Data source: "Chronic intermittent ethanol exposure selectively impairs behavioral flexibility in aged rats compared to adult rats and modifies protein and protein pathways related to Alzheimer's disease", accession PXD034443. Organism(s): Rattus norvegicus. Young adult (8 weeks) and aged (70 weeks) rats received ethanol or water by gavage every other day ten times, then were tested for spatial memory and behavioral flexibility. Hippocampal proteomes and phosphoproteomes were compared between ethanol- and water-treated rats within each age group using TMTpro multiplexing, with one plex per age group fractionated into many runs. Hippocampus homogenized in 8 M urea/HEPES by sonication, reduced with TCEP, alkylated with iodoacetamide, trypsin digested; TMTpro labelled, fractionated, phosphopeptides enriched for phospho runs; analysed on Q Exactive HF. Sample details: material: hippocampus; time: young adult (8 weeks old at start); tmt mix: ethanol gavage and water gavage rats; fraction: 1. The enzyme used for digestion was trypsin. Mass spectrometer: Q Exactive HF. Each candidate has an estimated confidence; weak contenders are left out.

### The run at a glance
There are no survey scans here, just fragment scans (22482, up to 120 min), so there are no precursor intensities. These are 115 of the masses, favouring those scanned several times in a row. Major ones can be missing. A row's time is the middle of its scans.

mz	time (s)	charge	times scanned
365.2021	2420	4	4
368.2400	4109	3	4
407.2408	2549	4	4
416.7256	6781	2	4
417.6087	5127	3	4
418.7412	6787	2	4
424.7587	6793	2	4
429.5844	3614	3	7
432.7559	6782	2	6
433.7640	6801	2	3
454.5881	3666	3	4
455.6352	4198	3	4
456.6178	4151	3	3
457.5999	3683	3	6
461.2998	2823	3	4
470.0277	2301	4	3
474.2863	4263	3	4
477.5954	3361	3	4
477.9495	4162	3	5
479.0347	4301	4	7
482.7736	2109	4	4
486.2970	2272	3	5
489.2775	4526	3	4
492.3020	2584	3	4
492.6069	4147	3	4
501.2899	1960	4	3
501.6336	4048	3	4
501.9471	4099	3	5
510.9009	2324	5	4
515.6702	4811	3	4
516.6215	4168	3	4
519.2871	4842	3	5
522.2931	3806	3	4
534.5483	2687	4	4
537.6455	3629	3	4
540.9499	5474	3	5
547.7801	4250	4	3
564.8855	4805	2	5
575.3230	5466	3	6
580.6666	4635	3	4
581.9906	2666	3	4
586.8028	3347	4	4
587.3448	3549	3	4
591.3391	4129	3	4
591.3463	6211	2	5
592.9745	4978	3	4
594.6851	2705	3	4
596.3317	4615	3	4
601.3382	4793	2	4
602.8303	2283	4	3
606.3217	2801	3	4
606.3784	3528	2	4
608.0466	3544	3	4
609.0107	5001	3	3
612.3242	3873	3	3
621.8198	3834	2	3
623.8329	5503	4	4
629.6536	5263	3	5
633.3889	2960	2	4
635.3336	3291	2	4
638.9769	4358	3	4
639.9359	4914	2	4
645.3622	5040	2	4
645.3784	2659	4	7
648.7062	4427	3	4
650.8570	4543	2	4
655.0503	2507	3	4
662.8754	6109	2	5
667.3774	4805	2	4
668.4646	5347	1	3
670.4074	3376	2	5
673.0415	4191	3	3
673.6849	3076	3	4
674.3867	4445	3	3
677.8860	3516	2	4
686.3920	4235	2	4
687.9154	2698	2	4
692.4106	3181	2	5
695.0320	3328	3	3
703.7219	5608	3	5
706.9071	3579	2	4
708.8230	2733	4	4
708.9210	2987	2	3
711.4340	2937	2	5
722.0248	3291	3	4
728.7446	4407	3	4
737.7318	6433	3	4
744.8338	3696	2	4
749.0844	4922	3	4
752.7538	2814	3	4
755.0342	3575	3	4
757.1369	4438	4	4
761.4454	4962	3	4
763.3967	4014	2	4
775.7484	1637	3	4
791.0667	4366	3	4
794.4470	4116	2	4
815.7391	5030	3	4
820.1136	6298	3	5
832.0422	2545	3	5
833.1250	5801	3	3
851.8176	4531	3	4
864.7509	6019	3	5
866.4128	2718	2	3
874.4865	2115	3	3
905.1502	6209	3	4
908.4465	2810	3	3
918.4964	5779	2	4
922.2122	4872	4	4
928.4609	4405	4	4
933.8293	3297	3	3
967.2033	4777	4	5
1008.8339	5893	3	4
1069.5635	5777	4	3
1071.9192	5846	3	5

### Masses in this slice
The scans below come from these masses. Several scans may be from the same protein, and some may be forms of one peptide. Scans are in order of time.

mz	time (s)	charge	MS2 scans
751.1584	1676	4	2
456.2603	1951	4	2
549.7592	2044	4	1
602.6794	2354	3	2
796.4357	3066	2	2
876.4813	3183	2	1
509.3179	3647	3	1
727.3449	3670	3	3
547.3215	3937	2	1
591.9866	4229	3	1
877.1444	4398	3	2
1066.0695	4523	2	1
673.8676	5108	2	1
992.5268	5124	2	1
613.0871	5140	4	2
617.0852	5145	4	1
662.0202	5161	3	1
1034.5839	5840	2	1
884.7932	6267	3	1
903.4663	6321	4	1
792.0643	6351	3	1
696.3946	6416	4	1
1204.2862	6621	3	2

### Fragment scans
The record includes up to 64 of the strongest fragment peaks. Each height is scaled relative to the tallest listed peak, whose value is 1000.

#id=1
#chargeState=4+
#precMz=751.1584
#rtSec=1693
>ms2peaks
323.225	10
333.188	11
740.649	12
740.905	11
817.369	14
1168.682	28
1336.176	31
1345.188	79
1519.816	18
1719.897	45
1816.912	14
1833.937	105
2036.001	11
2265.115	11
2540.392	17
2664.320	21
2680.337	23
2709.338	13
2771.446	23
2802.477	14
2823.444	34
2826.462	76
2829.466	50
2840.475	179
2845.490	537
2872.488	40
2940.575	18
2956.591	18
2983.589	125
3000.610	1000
Sequence: (tmtpro)-K(tmtpro)TQSN(deam)NAENK(tmtpro)RPEEETGR (0.90)
Source protein: Serine/threonine-protein kinase MARK2 (Mark2, O08679)
Peaks accounted for: y3 333.188 | y7 817.369 | y10 1519.816 | y12 1719.897 | y13 1833.937 | y15 2036.001 | y17 2265.115 | b5 1168.682 | b14 2540.392 | y13-NH3 1816.912

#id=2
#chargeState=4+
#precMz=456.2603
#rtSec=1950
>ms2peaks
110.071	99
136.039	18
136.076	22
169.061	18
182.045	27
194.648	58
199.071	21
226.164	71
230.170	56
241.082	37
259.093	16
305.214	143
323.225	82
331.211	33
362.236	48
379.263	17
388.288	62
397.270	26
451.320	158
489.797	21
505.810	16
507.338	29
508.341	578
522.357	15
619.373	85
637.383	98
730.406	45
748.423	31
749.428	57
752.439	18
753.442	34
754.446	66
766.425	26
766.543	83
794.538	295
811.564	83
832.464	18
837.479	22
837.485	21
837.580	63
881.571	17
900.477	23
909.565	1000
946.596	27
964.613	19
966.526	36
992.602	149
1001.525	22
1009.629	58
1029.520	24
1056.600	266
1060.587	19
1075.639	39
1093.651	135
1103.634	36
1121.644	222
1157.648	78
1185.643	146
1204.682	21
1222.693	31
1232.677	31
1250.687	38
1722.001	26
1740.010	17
Sequence: (tmtpro)-GK(tmtpro)DM(ox)EEGK(tmtpro) (0.99)
Source protein: Neural cell adhesion molecule 1 (Ncam1, P13596)
Peaks accounted for: y1 451.320 | y1(2+) 226.164 | y2 508.341 | y3 637.383 | y4 766.425 | b1 362.236 | b2 794.538 | b3 909.565 | b4 1056.600 | b5 1185.643 | y3-H2O 619.373 | y4-H2O 748.423 | b4-CH4SO 992.602 | b5-CH4SO 1121.644 | b6-CH4SO 1250.687 | a2 766.543 | a3 881.571 | a5 1157.648 | internal-EE-H2O 241.082 | internal-EE 259.093 | tag ion 305.214

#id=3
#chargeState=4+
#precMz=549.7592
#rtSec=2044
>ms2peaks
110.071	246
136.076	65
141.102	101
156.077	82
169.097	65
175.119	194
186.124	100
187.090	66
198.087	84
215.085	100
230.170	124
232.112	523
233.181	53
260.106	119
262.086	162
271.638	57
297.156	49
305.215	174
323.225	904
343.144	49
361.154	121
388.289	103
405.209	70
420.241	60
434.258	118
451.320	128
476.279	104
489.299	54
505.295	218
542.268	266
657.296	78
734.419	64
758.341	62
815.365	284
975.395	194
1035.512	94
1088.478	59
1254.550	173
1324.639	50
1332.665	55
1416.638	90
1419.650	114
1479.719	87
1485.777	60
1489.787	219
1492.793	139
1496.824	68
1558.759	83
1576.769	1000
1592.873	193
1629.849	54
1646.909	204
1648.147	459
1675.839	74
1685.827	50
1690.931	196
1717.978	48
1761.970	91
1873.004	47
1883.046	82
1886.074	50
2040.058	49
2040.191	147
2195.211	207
Sequence: (tmtpro)-C(cam)VM(ox)NVPSLC(cam)GTDHTER (0.99)
Source protein: Protein kinase C beta type (Prkcb, P68403)
Peaks accounted for: y1 175.119 | y3 405.209 | y4 542.268 | y4(2+) 271.638 | y5 657.296 | y6 758.341 | y7 815.365 | y8 975.395 | y9 1088.478 | y11-H2O 1254.550 | immonium H 110.071 | tag ion 305.215

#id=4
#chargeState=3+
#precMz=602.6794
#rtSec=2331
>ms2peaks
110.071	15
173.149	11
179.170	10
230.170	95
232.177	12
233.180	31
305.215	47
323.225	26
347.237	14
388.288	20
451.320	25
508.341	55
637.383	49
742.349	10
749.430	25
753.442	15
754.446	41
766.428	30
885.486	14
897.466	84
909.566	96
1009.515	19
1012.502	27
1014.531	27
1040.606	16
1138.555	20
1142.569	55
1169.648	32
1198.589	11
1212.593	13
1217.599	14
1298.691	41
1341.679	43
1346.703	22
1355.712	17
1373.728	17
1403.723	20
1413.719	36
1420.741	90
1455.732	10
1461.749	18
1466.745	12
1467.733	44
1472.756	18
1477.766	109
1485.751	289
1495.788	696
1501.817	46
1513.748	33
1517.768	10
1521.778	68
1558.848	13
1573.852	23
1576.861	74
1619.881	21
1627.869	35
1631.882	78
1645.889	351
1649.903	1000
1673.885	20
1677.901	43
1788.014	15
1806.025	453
Relative to scan 2, this peptide measures about 16.00 Da lighter. Recurring here: that scan's b3, y1, y2, y3 and y4. Shifted by that mass: that scan's b4 to 1040.606, b5 to 1169.648.
Sequence: (tmtpro)-GK(tmtpro)DMEEGK(tmtpro) (0.90)
Source protein: Neural cell adhesion molecule 1 (Ncam1, P13596)
Peaks accounted for: y1 451.320 | y2 508.341 | y3 637.383 | y4 766.428 | y5 897.466 | y6 1012.502 | b3 909.566 | b4 1040.606 | b5 1169.648 | b6 1298.691 | b7 1355.712 | prec 1806.025 | tag ion 305.215

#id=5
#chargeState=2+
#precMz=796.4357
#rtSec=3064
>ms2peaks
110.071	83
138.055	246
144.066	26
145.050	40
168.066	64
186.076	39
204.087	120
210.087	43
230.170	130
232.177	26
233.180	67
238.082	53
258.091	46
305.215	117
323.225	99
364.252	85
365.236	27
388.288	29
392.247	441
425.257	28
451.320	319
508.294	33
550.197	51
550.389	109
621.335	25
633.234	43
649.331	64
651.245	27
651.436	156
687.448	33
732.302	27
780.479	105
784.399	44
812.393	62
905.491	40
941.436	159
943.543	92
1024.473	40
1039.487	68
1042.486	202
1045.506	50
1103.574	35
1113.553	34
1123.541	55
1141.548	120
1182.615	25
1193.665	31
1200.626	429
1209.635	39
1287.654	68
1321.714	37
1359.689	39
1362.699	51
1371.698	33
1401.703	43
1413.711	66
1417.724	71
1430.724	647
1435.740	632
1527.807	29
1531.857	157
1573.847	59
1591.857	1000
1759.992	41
Sequence: (tmtpro)-SPC(cam)YETVK(tmtpro) (0.99)
Source protein: Tetraspanin-4 (Tspan4, A0A8I5Y7S7)
Peaks accounted for: y1 451.320 | y2 550.389 | y3 651.436 | y4 780.479 | y5 943.543 | y6 1103.574 | y7 1200.626 | b1 392.247 | b3 649.331 | b4 812.393 | b5 941.436 | b6 1042.486 | b7 1141.548 | y7-H2O 1182.615 | b6-H2O 1024.473 | b7-H2O 1123.541 | a1 364.252 | a3 621.335 | a4 784.399 | a7 1113.553 | prec 1591.857 | internal-PC(cam)YE 550.197 | internal-PC(cam)YET 651.245 | tag ion 305.215

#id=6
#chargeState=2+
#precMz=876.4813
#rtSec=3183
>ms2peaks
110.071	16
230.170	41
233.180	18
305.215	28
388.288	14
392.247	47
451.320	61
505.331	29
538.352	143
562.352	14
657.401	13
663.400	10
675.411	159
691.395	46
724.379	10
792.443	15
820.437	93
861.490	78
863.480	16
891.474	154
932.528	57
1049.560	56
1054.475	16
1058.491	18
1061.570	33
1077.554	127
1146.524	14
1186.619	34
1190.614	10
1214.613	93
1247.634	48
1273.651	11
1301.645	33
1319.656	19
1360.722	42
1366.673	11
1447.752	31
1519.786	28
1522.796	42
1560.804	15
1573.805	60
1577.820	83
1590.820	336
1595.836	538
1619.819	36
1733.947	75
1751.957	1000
Sequence: (tmtpro)-SLGEEAWHSK(tmtpro) (0.99)
Source protein: Neural cell adhesion molecule 1 (Ncam1, P13596)
Peaks accounted for: y1 451.320 | y2 538.352 | y3 675.411 | y4 861.490 | y5 932.528 | y6 1061.570 | y7 1190.614 | y8 1247.634 | y9 1360.722 | b1 392.247 | b2 505.331 | b3 562.352 | b4 691.395 | b5 820.437 | b6 891.474 | b7 1077.554 | b8 1214.613 | b9 1301.645 | y3-H2O 657.401 | a4 663.400 | a5 792.443 | a6 863.480 | a7 1049.560 | a8 1186.619 | a9 1273.651 | prec 1751.957 | immonium H 110.071 | tag ion 305.215

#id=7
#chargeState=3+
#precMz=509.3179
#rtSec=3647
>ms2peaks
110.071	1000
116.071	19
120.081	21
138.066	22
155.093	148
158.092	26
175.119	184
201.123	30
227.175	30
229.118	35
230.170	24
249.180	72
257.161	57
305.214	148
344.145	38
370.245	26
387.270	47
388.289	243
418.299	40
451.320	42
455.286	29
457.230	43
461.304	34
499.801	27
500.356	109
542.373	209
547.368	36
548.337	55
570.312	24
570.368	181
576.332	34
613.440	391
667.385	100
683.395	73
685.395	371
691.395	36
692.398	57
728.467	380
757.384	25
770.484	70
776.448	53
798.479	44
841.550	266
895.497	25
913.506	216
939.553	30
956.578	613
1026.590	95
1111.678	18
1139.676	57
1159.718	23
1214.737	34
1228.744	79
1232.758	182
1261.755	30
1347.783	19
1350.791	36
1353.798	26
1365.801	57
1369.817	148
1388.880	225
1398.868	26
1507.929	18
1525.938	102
Sequence: HK(tmtpro)DIDILIVR (0.99)
Source protein: Isocitrate dehydrogenase [NAD] subunit, mitochondrial (Idh3g, A0A8I6AU67)
Peaks accounted for: y1 175.119 | y3 387.270 | y4 500.356 | y5 613.440 | y6 728.467 | y7 841.550 | y8 956.578 | y9 1388.880 | b2 570.368 | b3 685.395 | b4 798.479 | b5 913.506 | b6 1026.590 | b7 1139.676 | y1-NH3 158.092 | y2-NH3 257.161 | y3-NH3 370.245 | y8-NH3 939.553 | b3-H2O 667.385 | b5-H2O 895.497 | a2 542.373 | a4 770.484 | a7 1111.678 | prec 1525.938 | internal-DI-CO 201.123 | internal-IL 227.175 | internal-DI 229.118 | internal-DID 344.145 | internal-IDIL 455.286 | internal-DIDI 457.230 | internal-K(tmtpro)D 548.337 | internal-K(tmtpro)DID 776.448 | immonium H 110.071 | tag ion 305.214

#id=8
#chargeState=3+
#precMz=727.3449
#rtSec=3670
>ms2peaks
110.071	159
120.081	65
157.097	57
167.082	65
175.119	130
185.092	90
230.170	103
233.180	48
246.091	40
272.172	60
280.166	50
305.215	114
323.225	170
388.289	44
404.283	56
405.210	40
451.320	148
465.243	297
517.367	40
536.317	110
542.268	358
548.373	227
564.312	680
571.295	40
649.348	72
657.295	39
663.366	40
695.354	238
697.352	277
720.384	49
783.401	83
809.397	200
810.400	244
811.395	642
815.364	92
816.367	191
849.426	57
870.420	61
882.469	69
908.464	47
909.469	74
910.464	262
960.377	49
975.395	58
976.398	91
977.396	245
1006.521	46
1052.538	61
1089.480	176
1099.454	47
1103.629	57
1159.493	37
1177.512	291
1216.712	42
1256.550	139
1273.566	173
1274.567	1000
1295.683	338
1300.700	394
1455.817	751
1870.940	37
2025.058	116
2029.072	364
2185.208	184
Against scan 3, the neutral mass is about 15.99 Da lighter. Shared peaks include that scan's y1, y3, y4, y5, y7 and y8.
Sequence: (tmtpro)-C(cam)VMNVPSLC(cam)GTDHTER (0.99)
Source protein: Protein kinase C beta type (Prkcb, P68403)
Peaks accounted for: y1 175.119 | y3 405.210 | y4 542.268 | y5 657.295 | y7 815.364 | y8 975.395 | b1 465.243 | b2 564.312 | b3 695.354 | b4 809.397 | b5 908.464 | a2 536.317 | immonium H 110.071 | tag ion 305.215

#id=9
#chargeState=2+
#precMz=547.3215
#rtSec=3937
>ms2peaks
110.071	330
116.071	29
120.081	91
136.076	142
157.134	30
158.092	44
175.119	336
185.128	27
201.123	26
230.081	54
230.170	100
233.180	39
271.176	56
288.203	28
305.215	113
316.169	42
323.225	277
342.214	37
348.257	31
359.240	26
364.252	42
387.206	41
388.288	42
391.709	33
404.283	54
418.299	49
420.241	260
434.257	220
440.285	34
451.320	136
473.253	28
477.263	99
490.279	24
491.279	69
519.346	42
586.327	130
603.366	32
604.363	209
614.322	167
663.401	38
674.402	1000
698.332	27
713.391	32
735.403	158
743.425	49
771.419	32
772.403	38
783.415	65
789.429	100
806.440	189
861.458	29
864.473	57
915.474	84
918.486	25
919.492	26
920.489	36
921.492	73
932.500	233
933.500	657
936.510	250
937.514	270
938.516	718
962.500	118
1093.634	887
Sequence: (tmtpro)-N(deam)AIMAIR (0.95)
Source protein: Isocitrate dehydrogenase [NAD] subunit, mitochondrial (Idh3g, A0A8I6AU67) (or a close relative)
Peaks accounted for: y1 175.119 | y2 288.203 | y3 359.240 | y4 490.279 | y5 603.366 | y6 674.402 | b1 420.241 | b2 491.279 | b3 604.363 | b4 735.403 | b5 806.440 | y1-NH3 158.092 | y2-NH3 271.176 | y3-NH3 342.214 | y4-NH3 473.253 | prec 1093.634 | internal-AIM 316.169 | internal-AIMA 387.206 | tag ion 305.215

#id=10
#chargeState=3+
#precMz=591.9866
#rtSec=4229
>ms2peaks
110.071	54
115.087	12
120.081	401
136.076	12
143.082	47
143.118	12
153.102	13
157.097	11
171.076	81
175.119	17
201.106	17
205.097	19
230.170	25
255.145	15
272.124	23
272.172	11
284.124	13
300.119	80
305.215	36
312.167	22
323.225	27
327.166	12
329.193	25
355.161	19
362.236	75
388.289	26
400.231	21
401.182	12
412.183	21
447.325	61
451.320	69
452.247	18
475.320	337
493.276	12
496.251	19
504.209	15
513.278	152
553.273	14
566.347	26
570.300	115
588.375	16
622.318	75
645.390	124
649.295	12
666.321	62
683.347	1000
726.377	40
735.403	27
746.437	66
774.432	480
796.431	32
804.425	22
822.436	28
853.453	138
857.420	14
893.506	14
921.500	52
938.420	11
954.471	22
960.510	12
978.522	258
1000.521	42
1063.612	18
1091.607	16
Sequence: (tmtpro)-GLP(ox)GEFGLP(ox)GP(ox)AGPR (0.75)
Source protein: Collagen alpha-2(I) chain (Col1a2, P02466), if the peptide is right
Peaks accounted for: y1 175.119 | y2 272.172 | y3 329.193 | y4 400.231 | y5 513.278 | y6 570.300 | y7 683.347 | y8 796.431 | y9 853.453 | y10 1000.521 | b1 362.236 | b2 475.320 | b4 645.390 | b5 774.432 | b6 921.500 | b7 978.522 | b8 1091.607 | y2-NH3 255.145 | y3-NH3 312.167 | y5-NH3 496.251 | y6-NH3 553.273 | y7-NH3 666.321 | b7-H2O 960.510 | a2 447.325 | a5 746.437 | a6 893.506 | a8 1063.612 | internal-P(ox)G-CO 143.082 | internal-P(ox)G 171.076 | internal-FG 205.097 | internal-P(ox)GP(ox) 284.124 | internal-P(ox)GE 300.119 | internal-P(ox)GP(ox)A 355.161 | internal-P(ox)GP(ox)AG 412.183 | internal-P(ox)GEFG 504.209 | immonium F 120.081 | tag ion 305.215

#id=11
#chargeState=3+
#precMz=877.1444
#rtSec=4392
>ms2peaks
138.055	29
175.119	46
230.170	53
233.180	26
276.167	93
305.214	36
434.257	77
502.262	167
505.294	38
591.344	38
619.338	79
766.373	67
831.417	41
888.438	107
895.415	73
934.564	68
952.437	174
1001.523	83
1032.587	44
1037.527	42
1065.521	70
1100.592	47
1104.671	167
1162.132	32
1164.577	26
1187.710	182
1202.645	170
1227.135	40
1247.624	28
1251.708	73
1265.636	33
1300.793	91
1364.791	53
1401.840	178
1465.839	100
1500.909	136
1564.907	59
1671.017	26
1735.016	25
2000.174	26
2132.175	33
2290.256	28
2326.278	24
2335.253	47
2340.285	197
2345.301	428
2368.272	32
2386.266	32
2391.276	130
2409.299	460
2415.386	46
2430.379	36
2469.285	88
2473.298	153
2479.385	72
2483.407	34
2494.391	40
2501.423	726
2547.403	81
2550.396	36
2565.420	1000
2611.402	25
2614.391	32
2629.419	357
Sequence: (tmtpro)-EANM(ox)EGIVTIM(ox)GLK(tmtpro)PETR (0.99)
Source protein: Neural cell adhesion molecule 1 (Ncam1, P13596)
Peaks accounted for: y1 175.119 | y2 276.167 | y4 502.262 | y5 934.564 | y7 1104.671 | y8 1251.708 | y9 1364.791 | y10 1465.839 | y11 1564.907 | y13 1735.016 | b1 434.257 | b2 505.294 | b3 619.338 | b4 766.373 | b5 895.415 | b6 952.437 | b7 1065.521 | b9 1265.636 | y8-CH4SO 1187.710 | y9-CH4SO 1300.793 | y10-CH4SO 1401.840 | y11-CH4SO 1500.909 | y13-CH4SO 1671.017 | y17-CH4SO 2132.175 | b5-CH4SO 831.417 | b6-CH4SO 888.438 | b7-CH4SO 1001.523 | b8-CH4SO 1100.592 | b9-H2O 1247.624 | b16-CH4SO 2290.256 | a3 591.344 | a7 1037.527 | prec 2629.419 | tag ion 305.214

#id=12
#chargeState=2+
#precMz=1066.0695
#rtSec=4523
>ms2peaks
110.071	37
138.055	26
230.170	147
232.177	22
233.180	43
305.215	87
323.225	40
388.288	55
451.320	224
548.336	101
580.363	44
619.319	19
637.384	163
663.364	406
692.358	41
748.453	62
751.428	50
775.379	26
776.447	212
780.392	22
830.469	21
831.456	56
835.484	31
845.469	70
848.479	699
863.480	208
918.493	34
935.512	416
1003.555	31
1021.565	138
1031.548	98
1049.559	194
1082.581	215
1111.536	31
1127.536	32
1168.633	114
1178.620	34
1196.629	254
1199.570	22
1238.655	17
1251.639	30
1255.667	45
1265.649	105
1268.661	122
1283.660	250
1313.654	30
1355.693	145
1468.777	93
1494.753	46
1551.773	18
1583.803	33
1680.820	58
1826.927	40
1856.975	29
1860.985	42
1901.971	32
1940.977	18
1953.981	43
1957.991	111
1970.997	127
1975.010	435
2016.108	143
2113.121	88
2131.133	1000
Sequence: DK(tmtpro)DISWFSPNGEK(tmtpro) (0.99)
Source protein: Neural cell adhesion molecule 1 (Ncam1, P13596)
Peaks accounted for: y1 451.320 | y2 580.363 | y3 637.384 | y4 751.428 | y5 848.479 | y6 935.512 | y7 1082.581 | y8 1268.661 | y9 1355.693 | y10 1468.777 | y11 1583.803 | y12 2016.108 | b2 548.336 | b3 663.364 | b4 776.447 | b5 863.480 | b6 1049.559 | b7 1196.629 | b8 1283.660 | b10 1494.753 | b11 1551.773 | b12 1680.820 | y5-H2O 830.469 | y5-NH3 831.456 | y6-NH3 918.493 | y8-NH3 1251.639 | b5-H2O 845.469 | b6-H2O 1031.548 | b7-H2O 1178.620 | b8-H2O 1265.649 | a4 748.453 | a5 835.484 | a6 1021.565 | a7 1168.633 | a8 1255.667 | prec 2131.133 | tag ion 305.215

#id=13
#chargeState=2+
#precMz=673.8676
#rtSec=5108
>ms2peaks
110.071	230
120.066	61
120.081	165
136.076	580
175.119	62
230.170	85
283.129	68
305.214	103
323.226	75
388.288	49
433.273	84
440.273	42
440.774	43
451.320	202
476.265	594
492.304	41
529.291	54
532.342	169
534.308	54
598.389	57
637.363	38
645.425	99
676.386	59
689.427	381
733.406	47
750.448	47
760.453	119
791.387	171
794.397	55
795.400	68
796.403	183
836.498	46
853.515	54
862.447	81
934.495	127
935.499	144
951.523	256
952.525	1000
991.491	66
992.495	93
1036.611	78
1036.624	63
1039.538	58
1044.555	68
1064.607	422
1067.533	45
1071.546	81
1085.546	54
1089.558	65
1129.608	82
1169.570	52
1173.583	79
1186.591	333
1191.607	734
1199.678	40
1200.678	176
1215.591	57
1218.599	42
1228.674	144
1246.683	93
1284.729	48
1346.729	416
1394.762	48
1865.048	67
Sequence: (tmtpro)-RIDFDLYT (0.95)
Source protein: CD2 antigen cytoplasmic tail-binding protein 2 (Cd2bp2, F7FJA7)
Peaks accounted for: y1 120.066 | y2 283.129 | b3 689.427 | b4 836.498 | b5 951.523 | b5(2+) 476.265 | b6 1064.607 | b5-NH3 934.495 | a6 1036.611 | prec 1346.729 | immonium F 120.081 | immonium Y 136.076 | tag ion 305.214 | b5-NH3 M+1 935.499

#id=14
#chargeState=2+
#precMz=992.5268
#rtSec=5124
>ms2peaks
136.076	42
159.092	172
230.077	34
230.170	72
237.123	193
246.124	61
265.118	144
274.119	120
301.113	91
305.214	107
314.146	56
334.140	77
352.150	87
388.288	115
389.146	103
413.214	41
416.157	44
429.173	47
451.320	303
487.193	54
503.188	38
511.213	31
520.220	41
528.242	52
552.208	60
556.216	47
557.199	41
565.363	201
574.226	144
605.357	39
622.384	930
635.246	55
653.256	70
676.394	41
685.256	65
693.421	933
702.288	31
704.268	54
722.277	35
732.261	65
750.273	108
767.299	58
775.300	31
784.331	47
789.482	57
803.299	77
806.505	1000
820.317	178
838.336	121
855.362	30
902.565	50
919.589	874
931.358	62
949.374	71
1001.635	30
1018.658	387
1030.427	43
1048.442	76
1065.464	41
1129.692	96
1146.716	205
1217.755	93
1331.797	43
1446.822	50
Sequence: TYSWDNAQVILAGNK(tmtpro) (0.99)
Source protein: Ras-related protein Rab-3C (Rab3c, P62824)
Peaks accounted for: y1 451.320 | y2 565.363 | y3 622.384 | y4 693.421 | y5 806.505 | y6 919.589 | y7 1018.658 | y8 1146.716 | y9 1217.755 | y10 1331.797 | y11 1446.822 | b2 265.118 | b3 352.150 | b5 653.256 | b6 767.299 | b7 838.336 | b9 1065.464 | y3-NH3 605.357 | y4-NH3 676.394 | y5-NH3 789.482 | y6-NH3 902.565 | y7-NH3 1001.635 | y8-NH3 1129.692 | b3-H2O 334.140 | b4-H2O 520.220 | b5-H2O 635.246 | b6-NH3 750.273 | b8-NH3 949.374 | b9-NH3 1048.442 | a2 237.123 | internal-DN 230.077 | internal-SW-CO 246.124 | internal-SW 274.119 | internal-DNA 301.113 | internal-NAQ 314.146 | internal-SWD 389.146 | internal-NAQV 413.214 | internal-WDN 416.157 | internal-DNAQ 429.173 | internal-WDNA 487.193 | internal-SWDN 503.188 | internal-YSWD 552.208 | immonium Y 136.076 | immonium W 159.092 | tag ion 305.214

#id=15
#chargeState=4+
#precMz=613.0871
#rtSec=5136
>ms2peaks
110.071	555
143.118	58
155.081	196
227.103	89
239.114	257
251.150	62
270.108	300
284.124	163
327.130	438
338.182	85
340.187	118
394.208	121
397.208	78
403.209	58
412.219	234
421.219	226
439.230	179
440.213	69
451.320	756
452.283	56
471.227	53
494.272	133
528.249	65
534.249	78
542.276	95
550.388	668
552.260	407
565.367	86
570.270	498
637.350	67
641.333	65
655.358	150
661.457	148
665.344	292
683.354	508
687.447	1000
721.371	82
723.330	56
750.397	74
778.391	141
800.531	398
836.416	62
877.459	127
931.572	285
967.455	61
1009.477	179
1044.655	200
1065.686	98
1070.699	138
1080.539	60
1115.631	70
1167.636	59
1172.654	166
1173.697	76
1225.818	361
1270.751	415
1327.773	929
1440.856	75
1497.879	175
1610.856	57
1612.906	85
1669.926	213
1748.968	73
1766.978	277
Sequence: HTVTMIPGDGIGPELMLHVK(tmtpro) (0.99)
Source protein: Isocitrate dehydrogenase [NAD] subunit, mitochondrial (Idh3g, A0A8I6AU67)
Peaks accounted for: y1 451.320 | y2 550.388 | y3 687.447 | y4 800.531 | y5 931.572 | y6 1044.655 | y7 1173.697 | y8 1270.751 | y9 1327.773 | y10 1440.856 | y11 1497.879 | y12 1612.906 | y13 1669.926 | y14 1766.978 | b2 239.114 | b3 338.182 | b4 439.230 | b5 570.270 | b6 683.354 | b10 1009.477 | y14-H2O 1748.968 | b4-H2O 421.219 | b5-H2O 552.260 | b6-H2O 665.344 | a5 542.276 | a6 655.358 | internal-PG 155.081 | internal-PE 227.103 | internal-LH 251.150 | internal-PGD 270.108 | internal-GPE 284.124 | internal-PGDG 327.130 | internal-PEL 340.187 | internal-IGPE 397.208 | internal-PGDGI 440.213 | internal-PELM 471.227 | internal-PELMLH 721.371 | immonium H 110.071

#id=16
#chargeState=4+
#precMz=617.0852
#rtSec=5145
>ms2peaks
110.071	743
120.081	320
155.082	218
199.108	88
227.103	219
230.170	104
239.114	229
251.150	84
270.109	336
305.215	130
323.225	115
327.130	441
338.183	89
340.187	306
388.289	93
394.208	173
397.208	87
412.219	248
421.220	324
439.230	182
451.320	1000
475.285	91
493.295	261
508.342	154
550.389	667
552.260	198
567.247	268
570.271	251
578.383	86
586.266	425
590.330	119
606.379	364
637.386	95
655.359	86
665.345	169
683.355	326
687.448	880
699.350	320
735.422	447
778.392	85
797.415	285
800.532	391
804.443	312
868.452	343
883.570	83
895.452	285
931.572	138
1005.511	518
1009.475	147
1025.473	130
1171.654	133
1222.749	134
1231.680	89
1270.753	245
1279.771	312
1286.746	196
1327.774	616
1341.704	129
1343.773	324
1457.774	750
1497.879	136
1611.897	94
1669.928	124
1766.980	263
Relative to scan 15, the neutral mass is about 15.99 Da heavier. Recurring here: that scan's y2, y3, y4, y5, y8, y9, y11 and y13. Shifted by that mass: that scan's b10 to 1025.473.
Sequence: HTVTMIP(ox)GDGIGPELMLHVK(tmtpro) (0.95)
Source protein: Isocitrate dehydrogenase [NAD] subunit, mitochondrial (Idh3g, A0A8I6AU67)
Peaks accounted for: y1 451.320 | y2 550.389 | y3 687.448 | y4 800.532 | y5 931.572 | y8 1270.753 | y9 1327.774 | y11 1497.879 | y13 1669.928 | b2 239.114 | b3 338.183 | b4 439.230 | b5 570.271 | b6 683.355 | b10 1025.473 | b4-H2O 421.220 | b5-H2O 552.260 | b6-H2O 665.345 | b7-H2O 778.392 | a6 655.359 | internal-GP 155.082 | internal-PE-CO 199.108 | internal-PE 227.103 | internal-LH 251.150 | internal-PEL 340.187 | internal-IGPE 397.208 | immonium H 110.071 | tag ion 305.215

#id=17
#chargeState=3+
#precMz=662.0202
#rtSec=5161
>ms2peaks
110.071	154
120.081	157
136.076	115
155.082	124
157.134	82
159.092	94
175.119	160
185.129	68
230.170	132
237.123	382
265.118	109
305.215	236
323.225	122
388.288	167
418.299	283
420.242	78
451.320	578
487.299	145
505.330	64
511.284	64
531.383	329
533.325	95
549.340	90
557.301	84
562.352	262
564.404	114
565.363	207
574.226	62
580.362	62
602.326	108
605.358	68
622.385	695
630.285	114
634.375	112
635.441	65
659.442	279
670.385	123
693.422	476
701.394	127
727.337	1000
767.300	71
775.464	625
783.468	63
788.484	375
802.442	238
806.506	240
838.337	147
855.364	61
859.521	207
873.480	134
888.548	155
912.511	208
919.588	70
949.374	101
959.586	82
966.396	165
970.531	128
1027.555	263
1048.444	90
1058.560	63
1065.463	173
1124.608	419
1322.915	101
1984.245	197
The same neutral mass as scan 14, at another charge. Shared peaks include scan 14's b7, b9, y1, y2, y3, y4, y5 and y6.
Sequence: TYSWDNAQVILAGNK(tmtpro) (0.99)
Source protein: Ras-related protein Rab-3C (Rab3c, P62824)
Peaks accounted for: y1 451.320 | y2 565.363 | y3 622.385 | y4 693.422 | y5 806.506 | y6 919.588 | b2 265.118 | b6 767.300 | b7 838.337 | b8 966.396 | b9 1065.463 | y3-NH3 605.358 | b8-NH3 949.374 | b9-NH3 1048.444 | a2 237.123 | immonium Y 136.076 | immonium W 159.092 | tag ion 305.215

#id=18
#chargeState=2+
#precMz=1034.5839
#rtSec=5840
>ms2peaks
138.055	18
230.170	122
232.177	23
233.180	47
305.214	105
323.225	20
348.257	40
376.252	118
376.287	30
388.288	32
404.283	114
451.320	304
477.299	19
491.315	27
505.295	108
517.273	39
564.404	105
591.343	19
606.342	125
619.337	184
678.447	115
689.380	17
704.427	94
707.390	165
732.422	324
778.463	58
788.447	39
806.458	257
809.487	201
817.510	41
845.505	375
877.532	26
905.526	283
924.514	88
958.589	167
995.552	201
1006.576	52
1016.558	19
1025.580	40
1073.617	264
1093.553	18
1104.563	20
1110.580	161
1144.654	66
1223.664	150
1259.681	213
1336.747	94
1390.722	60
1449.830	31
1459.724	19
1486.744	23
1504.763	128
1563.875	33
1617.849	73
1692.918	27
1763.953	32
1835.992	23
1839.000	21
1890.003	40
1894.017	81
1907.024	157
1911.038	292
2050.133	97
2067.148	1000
Sequence: (tmtpro)-AENLLLDADMNIK(tmtpro) (0.99)
Source protein: Serine/threonine-protein kinase MARK2 (Mark2, O08679) (or a close relative)
Peaks accounted for: y1 451.320 | y2 564.404 | y3 678.447 | y4 809.487 | y5 924.514 | y6 995.552 | y7 1110.580 | y8 1223.664 | y9 1336.747 | y10 1449.830 | y11 1563.875 | y12 1692.918 | b1 376.252 | b2 505.295 | b3 619.337 | b4 732.422 | b5 845.505 | b6 958.589 | b7 1073.617 | b8 1144.654 | b9 1259.681 | b10 1390.722 | b11 1504.763 | b12 1617.849 | y7-NH3 1093.553 | b11-H2O 1486.744 | a1 348.257 | a2 477.299 | a3 591.343 | a4 704.427 | a5 817.510 | prec-H2O(2+) 1025.580 | tag ion 305.214

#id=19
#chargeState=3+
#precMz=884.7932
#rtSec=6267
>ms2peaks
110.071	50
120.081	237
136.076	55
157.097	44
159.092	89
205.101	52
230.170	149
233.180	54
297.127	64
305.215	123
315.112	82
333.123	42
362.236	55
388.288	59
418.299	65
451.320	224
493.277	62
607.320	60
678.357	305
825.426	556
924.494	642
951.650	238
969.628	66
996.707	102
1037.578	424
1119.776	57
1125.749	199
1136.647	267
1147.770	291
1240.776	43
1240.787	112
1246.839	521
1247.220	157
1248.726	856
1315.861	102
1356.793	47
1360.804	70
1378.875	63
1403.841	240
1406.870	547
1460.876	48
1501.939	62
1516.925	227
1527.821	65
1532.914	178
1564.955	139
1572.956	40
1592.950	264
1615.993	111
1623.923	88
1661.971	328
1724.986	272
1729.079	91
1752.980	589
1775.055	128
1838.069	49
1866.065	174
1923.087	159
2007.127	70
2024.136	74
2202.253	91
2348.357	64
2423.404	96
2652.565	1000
Sequence: (tmtpro)-LTK(tmtpro)PVVC(cam)WC(cam)IGTC(cam)ATMF (0.99)
Source protein: ATP-citrate synthase (Acly, P16638)
Peaks accounted for: y2 297.127 | b1 418.299 | b3 951.650 | b5 1147.770 | b6 1246.839 | b7 1406.870 | b8 1592.950 | b9 1752.980 | b10 1866.065 | b11 1923.087 | b12 2024.136 | a5 1119.776 | a7 1378.875 | a8 1564.955 | a9 1724.986 | a10 1838.069 | internal-TC(cam)A-H2O 315.112 | internal-TC(cam)A 333.123 | immonium F 120.081 | immonium W 159.092 | tag ion 305.215

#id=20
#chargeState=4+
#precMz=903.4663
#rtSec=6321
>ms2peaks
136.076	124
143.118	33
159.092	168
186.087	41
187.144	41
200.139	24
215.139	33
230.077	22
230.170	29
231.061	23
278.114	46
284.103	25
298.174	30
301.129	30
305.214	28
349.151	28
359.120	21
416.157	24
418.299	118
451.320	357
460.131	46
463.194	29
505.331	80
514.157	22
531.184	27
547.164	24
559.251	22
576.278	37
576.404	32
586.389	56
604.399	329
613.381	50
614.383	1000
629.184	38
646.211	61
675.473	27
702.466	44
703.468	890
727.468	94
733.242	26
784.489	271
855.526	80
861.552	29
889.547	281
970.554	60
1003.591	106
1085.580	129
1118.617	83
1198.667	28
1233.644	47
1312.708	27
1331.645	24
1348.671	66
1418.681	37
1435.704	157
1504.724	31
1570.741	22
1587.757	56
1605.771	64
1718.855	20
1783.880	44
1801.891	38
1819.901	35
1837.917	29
Sequence: (tmtpro)-ISVVWNDDDSSTLTIYNANIDDAGIYK(tmtpro) (0.99)
Source protein: Neural cell adhesion molecule 1 (Ncam1, P13596)
Peaks accounted for: y1 451.320 | y2 614.383 | y3 727.468 | y4 784.489 | y5 855.526 | y6 970.554 | y7 1085.580 | y8 1198.667 | y9 1312.708 | b1 418.299 | b2 505.331 | b3 604.399 | b4 703.468 | b5 889.547 | b6 1003.591 | b7 1118.617 | b8 1233.644 | b9 1348.671 | b10 1435.704 | b14 1837.917 | b3-H2O 586.389 | b9-NH3 1331.645 | b10-NH3 1418.681 | b11-H2O 1504.724 | b12-H2O 1605.771 | b13-H2O 1718.855 | b14-H2O 1819.901 | a3 576.404 | a4 675.473 | a5 861.552 | internal-NA 186.087 | internal-TL-CO 187.144 | internal-TL 215.139 | internal-ND 230.077 | internal-DD 231.061 | internal-YN 278.114 | internal-WN 301.129 | internal-YNA 349.151 | internal-DDAG 359.120 | internal-WND 416.157 | internal-NDDD 460.131 | internal-YNAN 463.194 | internal-WNDD 531.184 | immonium Y 136.076 | immonium W 159.092 | tag ion 305.214

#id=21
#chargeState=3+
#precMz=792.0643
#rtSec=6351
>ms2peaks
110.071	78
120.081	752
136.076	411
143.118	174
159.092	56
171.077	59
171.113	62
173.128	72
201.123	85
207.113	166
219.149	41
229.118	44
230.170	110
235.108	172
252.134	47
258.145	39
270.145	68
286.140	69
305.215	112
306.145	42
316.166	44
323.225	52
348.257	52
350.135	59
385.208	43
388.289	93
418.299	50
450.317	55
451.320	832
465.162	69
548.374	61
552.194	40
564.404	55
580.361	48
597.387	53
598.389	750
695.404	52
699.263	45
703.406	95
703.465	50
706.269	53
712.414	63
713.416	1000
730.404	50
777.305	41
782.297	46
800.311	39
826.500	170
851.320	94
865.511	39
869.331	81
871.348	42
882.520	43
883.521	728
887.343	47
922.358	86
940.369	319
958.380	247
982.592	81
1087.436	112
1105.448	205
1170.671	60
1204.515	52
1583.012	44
Sequence: YADDSFTSAFVSTVGIDFK(tmtpro) (0.99)
Source protein: Ras-related protein Rab-3C (Rab3c, P62824)
Peaks accounted for: y1 451.320 | y2 598.389 | y3 713.416 | y4 826.500 | y5 883.521 | y6 982.592 | y8 1170.671 | b2 235.108 | b3 350.135 | b4 465.162 | b5 552.194 | b6 699.263 | b7 800.311 | b8 887.343 | b9 958.380 | b10 1105.448 | b11 1204.515 | y3-H2O 695.404 | y5-H2O 865.511 | b7-H2O 782.297 | b8-H2O 869.331 | b9-H2O 940.369 | b10-H2O 1087.436 | a2 207.113 | internal-GI-CO 143.118 | internal-GI 171.113 | internal-TV-CO 173.128 | internal-TV 201.123 | internal-ID 229.118 | internal-TVG 258.145 | internal-GID 286.140 | internal-SAF 306.145 | internal-VGID 385.208 | immonium F 120.081 | immonium Y 136.076 | tag ion 305.215

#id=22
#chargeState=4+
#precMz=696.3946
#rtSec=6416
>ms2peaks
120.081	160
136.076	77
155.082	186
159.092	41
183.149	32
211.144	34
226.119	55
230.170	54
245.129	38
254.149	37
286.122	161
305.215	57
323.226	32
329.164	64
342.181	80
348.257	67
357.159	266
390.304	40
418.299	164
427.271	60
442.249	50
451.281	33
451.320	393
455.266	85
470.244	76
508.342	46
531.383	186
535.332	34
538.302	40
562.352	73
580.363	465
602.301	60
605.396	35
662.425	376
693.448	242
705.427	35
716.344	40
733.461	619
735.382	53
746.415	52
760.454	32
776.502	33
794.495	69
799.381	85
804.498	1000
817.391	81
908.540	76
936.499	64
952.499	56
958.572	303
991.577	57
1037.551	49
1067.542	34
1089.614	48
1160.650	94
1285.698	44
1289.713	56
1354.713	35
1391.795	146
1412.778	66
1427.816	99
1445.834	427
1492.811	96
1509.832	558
Sequence: (tmtpro)-ILMAAPGMAIPPFIM(ox)NTLEK(tmtpro) (0.99)
Source protein: Sideroflexin-1 (Sfxn1, Q63965)
Peaks accounted for: y1 451.320 | y2 580.363 | y3 693.448 | y4 794.495 | y5 908.540 | y9 1412.778 | y10 1509.832 | b1 418.299 | b2 531.383 | b3 662.425 | b4 733.461 | b5 804.498 | b7 958.572 | b8 1089.614 | b9 1160.650 | y2-H2O 562.352 | y6-CH4SO 991.577 | y10-CH4SO 1445.834 | y10-NH3 1492.811 | y10-H2O(2+) 746.415 | a1 390.304 | a5 776.502 | internal-PG 155.082 | internal-IP-CO 183.149 | internal-IP 211.144 | internal-APG 226.119 | internal-PF 245.129 | internal-PGM 286.122 | internal-PPF 342.181 | internal-APGM 357.159 | internal-IPPF 455.266 | internal-PGMAI 470.244 | internal-PPFIM(ox) 602.301 | internal-PPFIM(ox)N 716.344 | immonium F 120.081 | tag ion 305.215

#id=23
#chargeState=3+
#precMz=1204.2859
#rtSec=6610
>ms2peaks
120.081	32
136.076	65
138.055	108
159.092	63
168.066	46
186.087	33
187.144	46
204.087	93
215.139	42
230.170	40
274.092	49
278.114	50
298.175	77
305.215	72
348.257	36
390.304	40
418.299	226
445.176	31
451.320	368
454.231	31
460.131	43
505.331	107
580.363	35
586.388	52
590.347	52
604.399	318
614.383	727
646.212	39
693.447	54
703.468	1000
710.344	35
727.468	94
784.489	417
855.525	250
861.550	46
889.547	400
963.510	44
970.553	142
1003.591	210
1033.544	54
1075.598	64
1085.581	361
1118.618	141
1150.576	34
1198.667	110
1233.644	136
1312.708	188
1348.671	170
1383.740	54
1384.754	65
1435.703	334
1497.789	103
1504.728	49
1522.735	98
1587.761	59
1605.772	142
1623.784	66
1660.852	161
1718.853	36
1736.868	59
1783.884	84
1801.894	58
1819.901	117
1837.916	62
Same neutral mass as scan 20, at another charge, but 5 min later. Shared peaks include that scan's y2, y3, y4, y5, y6, y7, y8 and y9.
Sequence: (tmtpro)-ISVVWNDDDSSTLTIYNANIDDAGIYK(tmtpro) (0.99)
Source protein: Neural cell adhesion molecule 1 (Ncam1, P13596)
Peaks accounted for: y1 451.320 | y2 614.383 | y3 727.468 | y4 784.489 | y5 855.525 | y6 970.553 | y7 1085.581 | y8 1198.667 | y9 1312.708 | y10 1383.740 | y11 1497.789 | y12 1660.852 | b1 418.299 | b2 505.331 | b3 604.399 | b4 703.468 | b5 889.547 | b6 1003.591 | b7 1118.618 | b8 1233.644 | b9 1348.671 | b10 1435.703 | b11 1522.735 | b12 1623.784 | b13 1736.868 | b14 1837.916 | b3-H2O 586.388 | b11-H2O 1504.728 | b12-H2O 1605.772 | b13-H2O 1718.853 | b14-H2O 1819.901 | a1 390.304 | a5 861.550 | internal-NA 186.087 | internal-TL-CO 187.144 | internal-TL 215.139 | internal-YN 278.114 | internal-NDDD 460.131 | immonium Y 136.076 | immonium W 159.092 | tag ion 305.215 | y10 M+1 1384.754

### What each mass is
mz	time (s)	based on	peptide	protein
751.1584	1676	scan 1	(tmtpro)-K(tmtpro)TQSN(deam)NAENK(tmtpro)RPEEETGR	Mark2
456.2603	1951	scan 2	(tmtpro)-GK(tmtpro)DM(ox)EEGK(tmtpro)	Ncam1
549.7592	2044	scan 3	(tmtpro)-C(cam)VM(ox)NVPSLC(cam)GTDHTER	Prkcb
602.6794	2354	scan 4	(tmtpro)-GK(tmtpro)DMEEGK(tmtpro)	Ncam1
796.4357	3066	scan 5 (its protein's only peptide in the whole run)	(tmtpro)-SPC(cam)YETVK(tmtpro)	Tspan4 (rests on one peptide)
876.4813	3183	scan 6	(tmtpro)-SLGEEAWHSK(tmtpro)	Ncam1
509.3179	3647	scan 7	HK(tmtpro)DIDILIVR	Idh3g
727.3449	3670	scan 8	(tmtpro)-C(cam)VMNVPSLC(cam)GTDHTER	Prkcb
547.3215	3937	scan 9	(tmtpro)-N(deam)AIMAIR	Idh3g (or a close relative)
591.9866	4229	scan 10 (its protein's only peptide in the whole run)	(tmtpro)-GLP(ox)GEFGLP(ox)GP(ox)AGPR (uncertain)	Col1a2, if the peptide is right (rests on one peptide)
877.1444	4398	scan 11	(tmtpro)-EANM(ox)EGIVTIM(ox)GLK(tmtpro)PETR	Ncam1
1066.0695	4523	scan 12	DK(tmtpro)DISWFSPNGEK(tmtpro)	Ncam1
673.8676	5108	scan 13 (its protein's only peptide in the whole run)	(tmtpro)-RIDFDLYT	Cd2bp2 (rests on one peptide)
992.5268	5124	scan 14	TYSWDNAQVILAGNK(tmtpro)	Rab3c
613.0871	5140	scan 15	HTVTMIPGDGIGPELMLHVK(tmtpro)	Idh3g
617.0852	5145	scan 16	HTVTMIP(ox)GDGIGPELMLHVK(tmtpro)	Idh3g
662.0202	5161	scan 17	TYSWDNAQVILAGNK(tmtpro)	Rab3c
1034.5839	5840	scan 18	(tmtpro)-AENLLLDADMNIK(tmtpro)	Mark2 (or a close relative)
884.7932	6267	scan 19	(tmtpro)-LTK(tmtpro)PVVC(cam)WC(cam)IGTC(cam)ATMF	Acly
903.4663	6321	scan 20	(tmtpro)-ISVVWNDDDSSTLTIYNANIDDAGIYK(tmtpro)	Ncam1
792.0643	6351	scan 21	YADDSFTSAFVSTVGIDFK(tmtpro)	Rab3c
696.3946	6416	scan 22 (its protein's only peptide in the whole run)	(tmtpro)-ILMAAPGMAIPPFIM(ox)NTLEK(tmtpro)	Sfxn1 (rests on one peptide)
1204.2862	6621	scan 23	(tmtpro)-ISVVWNDDDSSTLTIYNANIDDAGIYK(tmtpro)	Ncam1

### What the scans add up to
- Scans 1 and 18: 2 peptides of Serine/threonine-protein kinase MARK2 (Mark2, O08679). These scans cover residues 178-190 and 425-442 of its 722 residues. 1 of the peptides could also come from a close relative.
- Scans 2, 4, 6, 11, 12, 20 and 23: 5 peptides of Neural cell adhesion molecule 1 (Ncam1, P13596). These scans cover residues 49-61, 69-95, 550-559, 565-582 and 769-776 of its 858 residues.
- Scans 7, 9, 15 and 16: 3 peptides of Isocitrate dehydrogenase [NAD] subunit, mitochondrial (Idh3g, A0A8I6AU67). These scans cover residues 67-86, 114-120 and 170-179 of its 405 residues. 1 of the peptides could also come from a close relative.
- Scans 14, 17 and 21: 2 peptides of Ras-related protein Rab-3C (Rab3c, P62824). These scans cover residues 50-68 and 130-144 of its 227 residues.